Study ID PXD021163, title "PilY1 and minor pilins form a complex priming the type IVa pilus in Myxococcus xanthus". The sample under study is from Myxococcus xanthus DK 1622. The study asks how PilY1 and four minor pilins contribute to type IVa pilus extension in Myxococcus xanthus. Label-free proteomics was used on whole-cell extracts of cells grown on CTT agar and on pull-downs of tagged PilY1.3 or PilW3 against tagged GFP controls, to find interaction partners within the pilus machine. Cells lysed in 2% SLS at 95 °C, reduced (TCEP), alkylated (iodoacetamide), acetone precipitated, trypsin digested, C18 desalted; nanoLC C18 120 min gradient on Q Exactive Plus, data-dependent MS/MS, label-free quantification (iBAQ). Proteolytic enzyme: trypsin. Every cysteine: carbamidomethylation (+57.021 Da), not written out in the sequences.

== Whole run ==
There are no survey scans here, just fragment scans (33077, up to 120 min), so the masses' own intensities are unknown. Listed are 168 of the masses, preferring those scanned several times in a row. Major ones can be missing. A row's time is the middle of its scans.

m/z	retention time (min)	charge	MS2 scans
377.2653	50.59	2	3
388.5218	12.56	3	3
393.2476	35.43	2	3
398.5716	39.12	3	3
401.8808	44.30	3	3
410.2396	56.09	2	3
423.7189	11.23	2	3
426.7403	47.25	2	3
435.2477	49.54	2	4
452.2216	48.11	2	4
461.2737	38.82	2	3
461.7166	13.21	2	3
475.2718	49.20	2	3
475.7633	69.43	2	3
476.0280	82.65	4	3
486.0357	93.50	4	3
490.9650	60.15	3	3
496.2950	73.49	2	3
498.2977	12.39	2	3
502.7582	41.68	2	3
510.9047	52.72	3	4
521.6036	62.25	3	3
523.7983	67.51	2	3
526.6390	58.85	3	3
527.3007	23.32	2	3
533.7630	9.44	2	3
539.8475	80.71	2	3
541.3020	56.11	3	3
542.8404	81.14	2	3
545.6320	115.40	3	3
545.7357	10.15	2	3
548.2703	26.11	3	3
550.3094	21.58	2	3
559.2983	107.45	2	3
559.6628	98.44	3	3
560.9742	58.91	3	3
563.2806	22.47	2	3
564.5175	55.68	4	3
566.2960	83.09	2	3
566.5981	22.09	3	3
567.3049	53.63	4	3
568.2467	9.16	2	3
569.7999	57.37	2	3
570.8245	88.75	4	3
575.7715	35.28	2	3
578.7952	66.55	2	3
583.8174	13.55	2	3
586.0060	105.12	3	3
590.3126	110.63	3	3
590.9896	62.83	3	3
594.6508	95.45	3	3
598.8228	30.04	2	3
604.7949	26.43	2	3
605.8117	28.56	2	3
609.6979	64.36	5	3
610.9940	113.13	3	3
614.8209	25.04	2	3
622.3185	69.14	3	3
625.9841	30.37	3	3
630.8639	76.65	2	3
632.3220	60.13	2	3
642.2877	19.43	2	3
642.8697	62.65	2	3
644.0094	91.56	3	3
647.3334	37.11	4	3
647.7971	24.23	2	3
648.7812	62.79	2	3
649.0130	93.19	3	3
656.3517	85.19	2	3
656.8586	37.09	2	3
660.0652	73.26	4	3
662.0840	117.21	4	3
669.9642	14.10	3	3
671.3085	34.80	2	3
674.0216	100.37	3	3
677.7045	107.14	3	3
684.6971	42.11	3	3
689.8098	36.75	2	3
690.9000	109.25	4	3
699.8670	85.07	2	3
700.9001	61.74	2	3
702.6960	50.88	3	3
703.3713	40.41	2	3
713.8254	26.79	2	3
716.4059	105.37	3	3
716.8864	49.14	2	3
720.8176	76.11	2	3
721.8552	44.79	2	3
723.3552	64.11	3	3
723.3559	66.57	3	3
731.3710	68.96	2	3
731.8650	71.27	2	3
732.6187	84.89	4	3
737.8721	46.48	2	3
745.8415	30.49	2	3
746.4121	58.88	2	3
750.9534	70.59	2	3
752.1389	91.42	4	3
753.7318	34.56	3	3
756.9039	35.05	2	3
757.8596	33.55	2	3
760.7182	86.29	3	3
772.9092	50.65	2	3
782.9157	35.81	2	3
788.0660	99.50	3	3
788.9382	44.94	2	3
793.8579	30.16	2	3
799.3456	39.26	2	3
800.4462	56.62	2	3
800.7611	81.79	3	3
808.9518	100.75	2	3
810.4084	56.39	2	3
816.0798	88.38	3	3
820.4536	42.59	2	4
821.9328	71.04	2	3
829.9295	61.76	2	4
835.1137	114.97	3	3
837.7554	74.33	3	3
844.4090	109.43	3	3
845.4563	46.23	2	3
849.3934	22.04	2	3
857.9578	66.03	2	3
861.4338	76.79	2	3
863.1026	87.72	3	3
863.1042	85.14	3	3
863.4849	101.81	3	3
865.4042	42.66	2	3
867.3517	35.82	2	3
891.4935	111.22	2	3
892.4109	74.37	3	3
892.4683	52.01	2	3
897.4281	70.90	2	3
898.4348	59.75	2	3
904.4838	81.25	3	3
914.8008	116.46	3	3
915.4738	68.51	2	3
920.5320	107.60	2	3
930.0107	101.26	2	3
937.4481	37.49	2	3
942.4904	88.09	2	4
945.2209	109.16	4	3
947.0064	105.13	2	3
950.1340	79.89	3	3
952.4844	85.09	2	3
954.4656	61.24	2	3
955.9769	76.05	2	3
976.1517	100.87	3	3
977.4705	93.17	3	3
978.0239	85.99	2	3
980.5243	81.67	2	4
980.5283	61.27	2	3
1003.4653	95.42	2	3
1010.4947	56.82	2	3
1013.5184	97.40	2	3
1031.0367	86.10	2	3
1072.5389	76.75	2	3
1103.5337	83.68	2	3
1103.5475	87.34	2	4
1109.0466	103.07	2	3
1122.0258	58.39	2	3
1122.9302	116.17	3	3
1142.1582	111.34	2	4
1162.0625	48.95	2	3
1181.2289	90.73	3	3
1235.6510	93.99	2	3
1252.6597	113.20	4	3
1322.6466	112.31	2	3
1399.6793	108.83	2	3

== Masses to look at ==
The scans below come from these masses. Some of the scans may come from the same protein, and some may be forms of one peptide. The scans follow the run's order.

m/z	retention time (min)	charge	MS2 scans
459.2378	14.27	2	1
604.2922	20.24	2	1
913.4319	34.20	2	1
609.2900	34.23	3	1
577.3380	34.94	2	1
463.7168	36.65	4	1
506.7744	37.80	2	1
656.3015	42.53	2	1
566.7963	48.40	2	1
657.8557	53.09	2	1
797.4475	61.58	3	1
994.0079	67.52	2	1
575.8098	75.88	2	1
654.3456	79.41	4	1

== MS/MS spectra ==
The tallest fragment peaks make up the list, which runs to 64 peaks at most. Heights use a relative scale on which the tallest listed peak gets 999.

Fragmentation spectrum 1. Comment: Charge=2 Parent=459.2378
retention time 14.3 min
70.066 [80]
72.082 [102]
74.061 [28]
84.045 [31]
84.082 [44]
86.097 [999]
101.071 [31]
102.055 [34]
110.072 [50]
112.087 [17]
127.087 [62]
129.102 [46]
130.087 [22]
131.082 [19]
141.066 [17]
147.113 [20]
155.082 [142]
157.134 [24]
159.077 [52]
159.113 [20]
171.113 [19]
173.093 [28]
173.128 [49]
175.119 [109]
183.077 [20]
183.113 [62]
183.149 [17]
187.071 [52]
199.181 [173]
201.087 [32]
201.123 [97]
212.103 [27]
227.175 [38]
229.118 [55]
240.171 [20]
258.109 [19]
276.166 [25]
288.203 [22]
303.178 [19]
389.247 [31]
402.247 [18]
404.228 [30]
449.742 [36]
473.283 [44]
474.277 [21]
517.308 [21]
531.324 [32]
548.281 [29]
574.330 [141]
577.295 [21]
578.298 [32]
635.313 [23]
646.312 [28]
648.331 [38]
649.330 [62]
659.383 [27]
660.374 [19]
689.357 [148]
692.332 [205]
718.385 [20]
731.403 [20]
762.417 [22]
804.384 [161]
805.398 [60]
Candidate sequences:
1. LDDGQTIR (firm, 99%)
Interpreted peaks:
74.061: imm T
84.045: imm Q-NH3
86.097: imm L/I
101.071: imm Q
112.087: imm R-NH3
175.119: y1+
201.123: a2+
229.118: b2+
288.203: y2+
389.247: y3+
517.308: y4+
574.330: y5+
689.357: y6+
804.384: y7+

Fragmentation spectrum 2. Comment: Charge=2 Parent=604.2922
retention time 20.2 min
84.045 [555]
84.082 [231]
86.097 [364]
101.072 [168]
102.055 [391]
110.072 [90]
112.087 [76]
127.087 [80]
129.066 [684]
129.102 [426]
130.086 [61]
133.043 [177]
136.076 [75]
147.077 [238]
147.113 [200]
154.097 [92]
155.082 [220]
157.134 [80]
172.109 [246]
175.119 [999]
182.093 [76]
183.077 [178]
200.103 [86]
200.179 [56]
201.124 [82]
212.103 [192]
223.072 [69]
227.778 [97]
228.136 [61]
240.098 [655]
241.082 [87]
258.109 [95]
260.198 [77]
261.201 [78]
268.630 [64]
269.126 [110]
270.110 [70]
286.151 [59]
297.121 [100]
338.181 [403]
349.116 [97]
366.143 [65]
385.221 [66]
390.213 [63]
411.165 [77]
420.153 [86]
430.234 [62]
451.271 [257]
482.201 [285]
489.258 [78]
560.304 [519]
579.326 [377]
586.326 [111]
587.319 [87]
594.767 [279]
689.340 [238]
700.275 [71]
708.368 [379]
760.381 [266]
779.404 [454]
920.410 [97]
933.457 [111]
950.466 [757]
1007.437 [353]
Candidate sequences:
1. EQGNAEQLYR (good, 90%)
Interpreted peaks:
84.045: imm E-H2O
86.097: imm L/I
101.072: imm Q
102.055: a1+
112.087: imm R-NH3
136.076: imm Y
175.119: y1+
240.098: b2-H2O+
241.082: b2-NH3+
258.109: b2+
297.121: b3-H2O+
338.181: y2+
411.165: b4-H2O+
451.271: y3+
482.201: b5-H2O+
579.326: y4+
708.368: y5+
779.404: y6+
950.466: y8+
Probable second peptide in the scan: QASCAEAWQR (2+, m/z 603.77): b2+ 200.103, y3+ 489.258, y5+ 689.340, y7+ 920.410, y8+ 1007.437

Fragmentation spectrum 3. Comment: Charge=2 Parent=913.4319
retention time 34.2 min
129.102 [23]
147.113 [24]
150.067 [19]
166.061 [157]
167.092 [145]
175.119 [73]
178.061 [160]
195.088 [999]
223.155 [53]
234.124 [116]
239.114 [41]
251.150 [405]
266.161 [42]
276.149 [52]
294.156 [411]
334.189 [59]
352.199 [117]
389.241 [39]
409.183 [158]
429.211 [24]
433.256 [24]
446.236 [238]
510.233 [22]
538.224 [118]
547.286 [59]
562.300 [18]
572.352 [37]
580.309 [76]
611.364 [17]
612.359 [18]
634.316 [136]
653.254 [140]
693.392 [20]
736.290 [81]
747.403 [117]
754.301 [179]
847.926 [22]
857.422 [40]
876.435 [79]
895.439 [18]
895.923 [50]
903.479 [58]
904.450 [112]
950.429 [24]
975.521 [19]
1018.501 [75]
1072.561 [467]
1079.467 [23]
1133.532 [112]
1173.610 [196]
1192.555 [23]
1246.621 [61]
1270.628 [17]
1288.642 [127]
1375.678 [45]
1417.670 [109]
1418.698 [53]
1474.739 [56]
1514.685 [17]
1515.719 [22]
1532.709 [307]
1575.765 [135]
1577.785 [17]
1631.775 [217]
Candidate sequences:
1. GHVDEDTPVELSTPSSR (firm, 99%)
Interpreted peaks:
167.092: a2+
175.119: y1+
195.088: b2+
266.161: a3+
276.149: b3-H2O+
294.156: b3+
409.183: b4+
429.211: y4-NH3+
446.236: y4+
510.233: a5+
538.224: b5+
547.286: y5+
634.316: y6+
653.254: b6+
736.290: b7-H2O+
747.403: y7+
754.301: b7+
876.435: y8+
950.429: b9+
975.521: y9+
1072.561: y10+
1079.467: b10+
1173.610: y11+
1192.555: b11+
1270.628: y12-H2O+
1288.642: y12+
1417.670: y13+
1514.685: y14-H2O+
1532.709: y14+
1631.775: y15+

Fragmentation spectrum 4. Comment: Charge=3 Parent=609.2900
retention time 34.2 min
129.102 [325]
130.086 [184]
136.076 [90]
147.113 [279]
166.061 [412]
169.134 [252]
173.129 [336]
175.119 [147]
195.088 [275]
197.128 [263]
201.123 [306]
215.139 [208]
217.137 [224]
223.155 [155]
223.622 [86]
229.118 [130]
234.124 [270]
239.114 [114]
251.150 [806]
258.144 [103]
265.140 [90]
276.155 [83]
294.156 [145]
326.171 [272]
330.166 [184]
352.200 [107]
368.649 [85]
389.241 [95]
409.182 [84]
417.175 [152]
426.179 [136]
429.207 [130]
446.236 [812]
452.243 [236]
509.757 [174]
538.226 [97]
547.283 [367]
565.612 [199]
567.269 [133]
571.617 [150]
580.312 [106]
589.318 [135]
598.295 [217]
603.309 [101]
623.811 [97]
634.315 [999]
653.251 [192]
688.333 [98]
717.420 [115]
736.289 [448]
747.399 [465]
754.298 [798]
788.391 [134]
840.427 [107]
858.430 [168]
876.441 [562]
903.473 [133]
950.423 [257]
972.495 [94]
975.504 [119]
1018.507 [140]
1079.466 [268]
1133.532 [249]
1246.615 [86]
The same neutral mass as scan 3, in a different charge state and at about the same time. Recurring here: scan 3's b10+, y1+, y4+, y5+, y6+, y7+, y8+ and y9+.
Candidate sequences:
1. GHVDEDTPVELSTPSSR (firm, 99%)
Interpreted peaks:
169.134: int(PV-CO)
173.129: int(LS-CO)
175.119: y1+
195.088: b2+
197.128: int(PV)
201.123: int(LS)
223.622: y4++
229.118: int(VE)
265.140: y5-H2O++
294.156: b3+
326.171: int(PVE)
330.166: int(ELS)
368.649: b7-H2O++
409.182: b4+
417.175: b8-H2O++
426.179: b8++
429.207: y4-NH3+
446.236: y4+
538.226: b5+
547.283: y5+
634.315: y6+
653.251: b6+
736.289: b7-H2O+
747.399: y7+
754.298: b7+
858.430: y8-H2O+
876.441: y8+
950.423: b9+
975.504: y9+
1079.466: b10+

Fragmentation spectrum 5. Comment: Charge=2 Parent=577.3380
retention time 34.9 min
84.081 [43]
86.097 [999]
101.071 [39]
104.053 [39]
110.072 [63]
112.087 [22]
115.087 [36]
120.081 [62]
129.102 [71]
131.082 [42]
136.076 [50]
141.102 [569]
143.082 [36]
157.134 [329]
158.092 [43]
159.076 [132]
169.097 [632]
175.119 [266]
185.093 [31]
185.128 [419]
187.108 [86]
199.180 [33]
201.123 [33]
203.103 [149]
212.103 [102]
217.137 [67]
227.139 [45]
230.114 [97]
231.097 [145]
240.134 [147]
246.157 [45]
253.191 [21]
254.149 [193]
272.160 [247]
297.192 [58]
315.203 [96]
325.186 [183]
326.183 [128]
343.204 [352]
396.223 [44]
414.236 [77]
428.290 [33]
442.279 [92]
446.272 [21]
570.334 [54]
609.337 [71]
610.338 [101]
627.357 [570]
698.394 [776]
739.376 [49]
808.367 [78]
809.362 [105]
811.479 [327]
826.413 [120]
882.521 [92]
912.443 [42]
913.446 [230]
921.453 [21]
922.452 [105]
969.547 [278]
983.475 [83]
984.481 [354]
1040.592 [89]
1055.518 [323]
Candidate sequences:
1. IASALAGQVPAR (firm, 99%)
Interpreted peaks:
86.097: imm L/I
101.071: imm Q
112.087: imm R-NH3
131.082: int(AS-CO)
141.102: int(PA-CO)
157.134: a2+
158.092: y1-NH3+
159.076: int(AS)
169.097: int(PA)
175.119: y1+
185.128: b2+
212.103: int(ASA-H2O)
230.114: int(ASA)
246.157: y2+
254.149: b3-H2O+
272.160: b3+
325.186: b4-H2O+
326.183: y3-NH3+
396.223: int(QVPA)
442.279: y4+
570.334: y5+
627.357: y6+
698.394: y7+
882.521: y9+
969.547: y10+
1040.592: y11+

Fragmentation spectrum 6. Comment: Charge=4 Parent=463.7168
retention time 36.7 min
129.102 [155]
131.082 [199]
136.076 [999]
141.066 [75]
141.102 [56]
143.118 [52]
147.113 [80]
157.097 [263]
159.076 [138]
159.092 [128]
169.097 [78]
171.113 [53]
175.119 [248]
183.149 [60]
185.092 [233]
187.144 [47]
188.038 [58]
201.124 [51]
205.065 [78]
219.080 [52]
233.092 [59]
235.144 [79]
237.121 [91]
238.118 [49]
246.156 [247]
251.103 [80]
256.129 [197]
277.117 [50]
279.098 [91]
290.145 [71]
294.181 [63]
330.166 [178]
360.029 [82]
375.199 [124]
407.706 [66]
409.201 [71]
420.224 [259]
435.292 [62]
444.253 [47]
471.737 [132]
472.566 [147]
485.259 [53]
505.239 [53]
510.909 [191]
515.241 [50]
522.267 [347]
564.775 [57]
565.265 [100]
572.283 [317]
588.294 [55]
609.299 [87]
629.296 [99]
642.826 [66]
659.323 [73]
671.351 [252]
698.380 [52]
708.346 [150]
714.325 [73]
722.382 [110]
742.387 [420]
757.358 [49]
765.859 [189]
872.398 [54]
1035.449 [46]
Candidate sequences:
1. GTYDMVRPDGTHFEAR (firm, 99%)
Interpreted peaks:
131.082: a2+
136.076: imm Y
141.066: b2-H2O+
159.076: b2+
175.119: y1+
246.156: y2+
251.103: int(YD-CO)
277.117: int(FE)
279.098: int(YD)
330.166: y5++
375.199: y3+
409.201: y7++
472.566: y12+++
505.239: y4-NH3+
510.909: y13+++
515.241: y9++
522.267: y4+
565.265: y14+++
642.826: y11++
659.323: y5+
708.346: y12++
765.859: y13++
1035.449: b9+

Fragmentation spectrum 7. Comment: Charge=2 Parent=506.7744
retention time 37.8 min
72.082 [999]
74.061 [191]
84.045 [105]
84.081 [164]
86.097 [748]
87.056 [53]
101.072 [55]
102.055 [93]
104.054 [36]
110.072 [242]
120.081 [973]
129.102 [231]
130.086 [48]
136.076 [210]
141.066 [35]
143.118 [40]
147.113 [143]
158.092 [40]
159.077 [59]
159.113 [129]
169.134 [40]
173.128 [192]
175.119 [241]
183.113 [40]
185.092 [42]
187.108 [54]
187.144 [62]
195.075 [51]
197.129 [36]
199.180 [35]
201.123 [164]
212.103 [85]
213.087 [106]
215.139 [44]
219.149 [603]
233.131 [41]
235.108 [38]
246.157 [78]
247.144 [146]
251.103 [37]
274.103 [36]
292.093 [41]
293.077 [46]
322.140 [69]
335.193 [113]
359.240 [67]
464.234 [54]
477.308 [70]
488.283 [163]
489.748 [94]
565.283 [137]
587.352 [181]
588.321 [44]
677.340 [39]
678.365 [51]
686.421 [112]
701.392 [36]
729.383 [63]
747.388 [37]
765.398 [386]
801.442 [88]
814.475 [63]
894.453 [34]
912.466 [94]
Candidate sequences:
1. NPDVVELAR (firm, 99%)
Interpreted peaks:
72.082: imm V
84.045: imm E-H2O
86.097: imm L/I
87.056: a1+
102.055: imm E
158.092: y1-NH3+
175.119: y1+
195.075: b2-NH3+
212.103: b2+
246.157: y2+
359.240: y3+
488.283: y4+
587.352: y5+
686.421: y6+
801.442: y7+
Probable second peptide in the scan: VFSLTESTK (2+, m/z 506.27): y1+ 147.113, b2+ 247.144, y3+ 335.193, y4+ 464.234, y5+ 565.283, y6+ 678.365, y7+ 765.398, y8+ 912.466

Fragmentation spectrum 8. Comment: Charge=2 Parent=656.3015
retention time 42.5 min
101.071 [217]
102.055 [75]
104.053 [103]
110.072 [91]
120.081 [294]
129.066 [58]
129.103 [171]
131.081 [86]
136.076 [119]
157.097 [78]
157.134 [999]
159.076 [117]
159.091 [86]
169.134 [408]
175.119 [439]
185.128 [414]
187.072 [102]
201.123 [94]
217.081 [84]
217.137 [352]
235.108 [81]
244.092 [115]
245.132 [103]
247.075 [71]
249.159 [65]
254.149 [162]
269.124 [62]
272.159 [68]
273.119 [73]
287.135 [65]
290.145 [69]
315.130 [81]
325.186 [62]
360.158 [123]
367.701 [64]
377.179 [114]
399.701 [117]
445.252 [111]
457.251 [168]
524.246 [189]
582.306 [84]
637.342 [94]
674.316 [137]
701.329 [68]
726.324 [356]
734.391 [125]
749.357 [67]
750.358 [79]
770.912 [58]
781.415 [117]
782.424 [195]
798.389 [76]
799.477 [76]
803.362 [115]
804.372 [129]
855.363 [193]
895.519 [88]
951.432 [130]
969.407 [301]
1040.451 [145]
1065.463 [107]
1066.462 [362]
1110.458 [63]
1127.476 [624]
Candidate sequences:
1. AISANEAMFSDR (firm, 99%)
Interpreted peaks:
102.055: imm E
104.053: imm M
120.081: imm F
131.081: int(SA-CO)
157.134: a2+
159.076: int(SA)
175.119: y1+
185.128: b2+
201.123: int(IS)
235.108: int(FS)
244.092: int(NE)
254.149: b3-H2O+
272.159: b3+
273.119: y2-NH3+
290.145: y2+
315.130: int(ANE)
325.186: b4-H2O+
377.179: y3+
524.246: y4+
726.324: y6+
855.363: y7+
969.407: y8+
1040.451: y9+
1110.458: y10-NH3+
1127.476: y10+

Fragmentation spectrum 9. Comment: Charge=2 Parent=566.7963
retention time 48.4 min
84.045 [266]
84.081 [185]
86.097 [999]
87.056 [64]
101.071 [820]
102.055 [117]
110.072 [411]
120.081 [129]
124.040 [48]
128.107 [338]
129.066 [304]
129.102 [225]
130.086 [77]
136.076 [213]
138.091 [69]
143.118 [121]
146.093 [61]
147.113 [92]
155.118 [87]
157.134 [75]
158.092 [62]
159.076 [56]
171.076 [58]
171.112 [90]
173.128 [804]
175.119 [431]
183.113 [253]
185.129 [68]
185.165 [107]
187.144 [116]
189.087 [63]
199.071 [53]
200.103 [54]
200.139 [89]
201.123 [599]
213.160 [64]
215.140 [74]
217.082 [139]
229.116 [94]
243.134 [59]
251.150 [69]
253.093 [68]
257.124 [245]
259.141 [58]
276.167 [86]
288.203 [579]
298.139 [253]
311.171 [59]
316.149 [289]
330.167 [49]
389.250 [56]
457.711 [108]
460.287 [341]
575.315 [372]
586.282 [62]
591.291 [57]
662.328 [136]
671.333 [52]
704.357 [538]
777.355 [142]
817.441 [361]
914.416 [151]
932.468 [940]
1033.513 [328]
Candidate sequences:
1. VTDLEDALTR (firm, 99%)
Interpreted peaks:
84.045: imm E-H2O
86.097: imm L/I
102.055: imm E
157.134: int(AL-CO)
158.092: y1-NH3+
173.128: a2+
175.119: y1+
183.113: b2-H2O+
185.129: int(AL)
187.144: int(LT-CO)
189.087: int(TD-CO)
199.071: int(TD-H2O)
201.123: b2+
215.140: int(LT)
217.082: int(TD)
229.116: int(DL)
243.134: int(LE)
259.141: y2-NH3+
276.167: y2+
298.139: b3-H2O+
316.149: b3+
330.167: int(TDL)
389.250: y3+
460.287: y4+
575.315: y5+
704.357: y6+
817.441: y7+
932.468: y8+
1033.513: y9+
Probable second peptide in the scan: GAQVGLTGVHDAGMDLR (3+, m/z 566.29): b2+ 129.066, b3+ 257.124, y2+ 288.203, y5+ 591.291, y6+ 662.328, y7+ 777.355, y8+ 914.416

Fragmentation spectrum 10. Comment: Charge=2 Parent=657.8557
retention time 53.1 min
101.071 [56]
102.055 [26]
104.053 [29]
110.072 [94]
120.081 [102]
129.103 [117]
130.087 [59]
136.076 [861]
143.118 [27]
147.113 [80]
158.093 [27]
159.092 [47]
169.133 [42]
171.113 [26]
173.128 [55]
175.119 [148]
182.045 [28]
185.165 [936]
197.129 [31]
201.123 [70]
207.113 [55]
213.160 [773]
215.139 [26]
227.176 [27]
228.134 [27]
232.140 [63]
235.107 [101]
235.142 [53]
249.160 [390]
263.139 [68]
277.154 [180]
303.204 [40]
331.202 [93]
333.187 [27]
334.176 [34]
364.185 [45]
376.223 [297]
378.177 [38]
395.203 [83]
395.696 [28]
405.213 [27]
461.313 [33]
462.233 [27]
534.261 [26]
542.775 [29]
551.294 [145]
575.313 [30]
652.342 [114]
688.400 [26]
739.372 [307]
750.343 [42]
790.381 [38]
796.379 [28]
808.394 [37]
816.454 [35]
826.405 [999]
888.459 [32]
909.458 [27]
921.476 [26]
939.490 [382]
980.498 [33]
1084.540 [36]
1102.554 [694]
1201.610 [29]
Candidate sequences:
1. LVYLSSTGVYGR (firm, 99%)
Interpreted peaks:
136.076: imm Y
158.093: y1-NH3+
173.128: int(LS-CO)
175.119: y1+
185.165: a2+
201.123: int(LS)
213.160: b2+
232.140: y2+
235.142: int(VY-CO)
249.160: int(YL-CO)
263.139: int(VY)
277.154: int(YL)
364.185: int(YLS)
376.223: b3+
378.177: y3-NH3+
395.203: y3+
542.775: y10-H2O++
551.294: y5+
652.342: y6+
739.372: y7+
808.394: y8-H2O+
826.405: y8+
921.476: y9-H2O+
939.490: y9+
1084.540: y10-H2O+
1102.554: y10+
1201.610: y11+

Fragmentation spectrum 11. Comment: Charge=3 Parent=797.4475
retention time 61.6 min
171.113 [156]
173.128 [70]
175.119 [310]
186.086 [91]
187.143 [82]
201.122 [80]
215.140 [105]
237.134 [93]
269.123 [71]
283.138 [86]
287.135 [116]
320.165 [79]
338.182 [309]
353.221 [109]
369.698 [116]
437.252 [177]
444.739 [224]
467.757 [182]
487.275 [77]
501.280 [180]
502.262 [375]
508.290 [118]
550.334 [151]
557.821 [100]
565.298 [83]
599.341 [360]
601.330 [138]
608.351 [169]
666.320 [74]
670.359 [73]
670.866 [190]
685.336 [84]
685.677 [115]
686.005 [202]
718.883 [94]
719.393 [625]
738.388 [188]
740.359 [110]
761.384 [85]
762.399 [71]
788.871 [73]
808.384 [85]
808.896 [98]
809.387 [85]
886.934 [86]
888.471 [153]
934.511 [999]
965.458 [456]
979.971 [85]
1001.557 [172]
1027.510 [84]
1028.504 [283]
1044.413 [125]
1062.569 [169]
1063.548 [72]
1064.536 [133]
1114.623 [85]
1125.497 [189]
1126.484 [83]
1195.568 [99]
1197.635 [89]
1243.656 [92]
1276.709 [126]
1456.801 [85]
Candidate sequences:
1. SIHVAHTAALLTLQPVHVPTER (firm, 99%)
Interpreted peaks:
171.113: int(VA)
173.128: a2+
175.119: y1+
187.143: int(LT-CO)
201.122: b2+
215.140: int(LT)
237.134: int(HV)
287.135: y2-NH3+
338.182: b3+
369.698: y6++
437.252: b4+
444.739: b9++
467.757: y8++
501.280: b10++
502.262: y4+
508.290: b5+
557.821: b11++
599.341: b12-H2O++
601.330: y5+
608.351: b12++
738.388: y6+
888.471: b9+
934.511: y8+
1001.557: b10+
1062.569: y9+
1114.623: b11+
1276.709: y11+

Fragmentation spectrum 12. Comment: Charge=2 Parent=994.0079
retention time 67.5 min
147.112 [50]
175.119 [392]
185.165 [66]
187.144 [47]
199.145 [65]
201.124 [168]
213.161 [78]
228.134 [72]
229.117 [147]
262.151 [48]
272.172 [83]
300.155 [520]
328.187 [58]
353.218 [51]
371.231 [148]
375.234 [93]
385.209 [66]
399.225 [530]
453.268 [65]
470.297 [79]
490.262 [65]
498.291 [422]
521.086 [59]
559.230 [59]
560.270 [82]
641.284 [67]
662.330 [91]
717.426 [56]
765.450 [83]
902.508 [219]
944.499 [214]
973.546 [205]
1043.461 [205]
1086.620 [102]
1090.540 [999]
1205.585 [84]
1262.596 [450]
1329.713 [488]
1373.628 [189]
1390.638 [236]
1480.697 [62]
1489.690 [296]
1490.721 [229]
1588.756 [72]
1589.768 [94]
Candidate sequences:
1. ADLVVVQGDPSTSIDDLSR (good, 90%)
Interpreted peaks:
175.119: y1+
185.165: int(LV-CO)
199.145: int(VV)
201.124: int(SI)
213.161: int(LV)
228.134: int(VQ)
229.117: int(DL)
262.151: y2+
300.155: b3+
328.187: int(DLV)
371.231: a4+
375.234: y3+
399.225: b4+
470.297: a5+
490.262: y4+
498.291: b5+
1090.540: y10+
1205.585: y11+
1262.596: y12+
1373.628: y13-NH3+
1390.638: y13+
1480.697: b15-NH3+
1489.690: y14+
1588.756: y15+
1589.768: y15+ isotope

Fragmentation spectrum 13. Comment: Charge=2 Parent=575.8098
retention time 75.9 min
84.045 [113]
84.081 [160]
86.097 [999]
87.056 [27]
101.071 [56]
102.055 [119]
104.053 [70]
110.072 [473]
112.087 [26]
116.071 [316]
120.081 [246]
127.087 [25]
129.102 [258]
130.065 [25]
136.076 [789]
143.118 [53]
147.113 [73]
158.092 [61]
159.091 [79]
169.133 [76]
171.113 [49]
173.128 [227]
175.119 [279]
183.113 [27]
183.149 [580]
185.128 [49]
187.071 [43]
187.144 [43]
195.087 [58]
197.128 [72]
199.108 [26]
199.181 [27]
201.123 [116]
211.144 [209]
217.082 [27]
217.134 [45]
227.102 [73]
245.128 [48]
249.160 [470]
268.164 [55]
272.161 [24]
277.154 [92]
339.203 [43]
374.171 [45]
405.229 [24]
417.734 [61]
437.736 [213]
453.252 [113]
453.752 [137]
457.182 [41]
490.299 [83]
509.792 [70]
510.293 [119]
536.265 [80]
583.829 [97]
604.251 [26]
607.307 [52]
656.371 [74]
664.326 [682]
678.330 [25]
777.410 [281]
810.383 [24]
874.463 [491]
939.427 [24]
Candidate sequences:
1. YLPLGAMVMR (firm, 99%)
Interpreted peaks:
86.097: imm L/I
104.053: imm M
112.087: imm R-NH3
136.076: imm Y
143.118: int(LG-CO)
158.092: y1-NH3+
171.113: int(LG)
175.119: y1+
183.149: int(LP-CO)
211.144: int(LP)
249.160: a2+
268.164: int(PLG)
277.154: b2+
339.203: int(PLGA)
405.229: y3+
437.736: y8++
536.265: y4+
607.307: y5+
664.326: y6+
777.410: y7+
874.463: y8+

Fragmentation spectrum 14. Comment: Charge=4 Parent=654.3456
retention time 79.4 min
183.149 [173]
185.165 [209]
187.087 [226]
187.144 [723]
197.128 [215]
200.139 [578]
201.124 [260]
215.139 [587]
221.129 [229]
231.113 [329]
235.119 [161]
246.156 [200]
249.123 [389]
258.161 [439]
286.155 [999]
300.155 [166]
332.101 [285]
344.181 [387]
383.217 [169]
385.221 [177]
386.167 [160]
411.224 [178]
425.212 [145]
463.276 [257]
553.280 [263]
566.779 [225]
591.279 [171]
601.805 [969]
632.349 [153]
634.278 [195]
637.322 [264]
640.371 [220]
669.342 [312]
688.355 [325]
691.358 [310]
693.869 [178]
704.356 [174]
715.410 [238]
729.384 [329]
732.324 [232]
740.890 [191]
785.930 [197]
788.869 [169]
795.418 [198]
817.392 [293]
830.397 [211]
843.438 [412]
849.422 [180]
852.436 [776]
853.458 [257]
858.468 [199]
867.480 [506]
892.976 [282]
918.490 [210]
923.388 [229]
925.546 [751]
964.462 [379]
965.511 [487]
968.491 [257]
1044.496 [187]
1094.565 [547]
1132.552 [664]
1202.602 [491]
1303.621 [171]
Candidate sequences:
1. FTVGNDPVVDLALAPHDALGSAAHAR (good, 90%)
Interpreted peaks:
221.129: a2+
231.113: b2-H2O+
246.156: y2+
249.123: b2+
300.155: int(DLA)
383.217: y3+
386.167: int(VGND)
411.224: int(DPVV)
425.212: y13+++
553.280: y11++
601.805: y12++
634.278: b6+
637.322: y13++
669.342: y7+
693.869: y14++
729.384: y15++
785.930: y16++
830.397: b8+
843.438: y17++
853.458: y9+
892.976: y18++
968.491: y10+
1044.496: b10+
1202.602: y12+

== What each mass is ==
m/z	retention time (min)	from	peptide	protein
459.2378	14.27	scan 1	LDDGQTIR	coxB
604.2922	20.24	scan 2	EQGNAEQLYR	Enoyl-CoA hydratase/isomerase family protein (Q1D5F3)
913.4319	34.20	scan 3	GHVDEDTPVELSTPSSR	ActC (Q1D7F7)
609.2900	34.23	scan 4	GHVDEDTPVELSTPSSR	ActC (Q1D7F7)
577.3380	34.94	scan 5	IASALAGQVPAR	ActC (Q1D7F7)
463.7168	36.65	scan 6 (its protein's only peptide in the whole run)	GTYDMVRPDGTHFEAR	Protein ApaG (Q1DC35) (rests on one peptide)
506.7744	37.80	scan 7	NPDVVELAR	argH
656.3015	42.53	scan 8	AISANEAMFSDR	Enoyl-CoA hydratase/isomerase family protein (Q1D5F3)
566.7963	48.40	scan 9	VTDLEDALTR	ActC (Q1D7F7)
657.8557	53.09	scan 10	LVYLSSTGVYGR	ActC (Q1D7F7)
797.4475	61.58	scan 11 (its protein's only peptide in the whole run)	SIHVAHTAALLTLQPVHVPTER	Nucleotidyltransferase (Q1D9Y3) (rests on one peptide)
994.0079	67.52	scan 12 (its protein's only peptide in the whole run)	ADLVVVQGDPSTSIDDLSR	M38 (Beta-aspartyl dipeptidase) family protein (Q1D9T0) (rests on one peptide)
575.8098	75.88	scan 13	YLPLGAMVMR	ActC (Q1D7F7)
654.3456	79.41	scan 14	FTVGNDPVVDLALAPHDALGSAAHAR	argH

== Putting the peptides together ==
- Scans 2 and 8: 2 peptides of Enoyl-CoA hydratase/isomerase family protein (MXAN_3940, Q1D5F3). These scans cover residues 86-95 and 232-243 of its 262 residues.
- Scans 3, 4, 5, 9, 10 and 13: 5 peptides of ActC (MXAN_3215, Q1D7F7). These scans cover residues 48-57, 77-100, 103-119 and 128-137 of its 437 residues.
- Scans 7 and 14: 2 peptides of Argininosuccinate lyase (argH, Q1D262). These scans cover residues 19-44 and 287-295 of its 449 residues.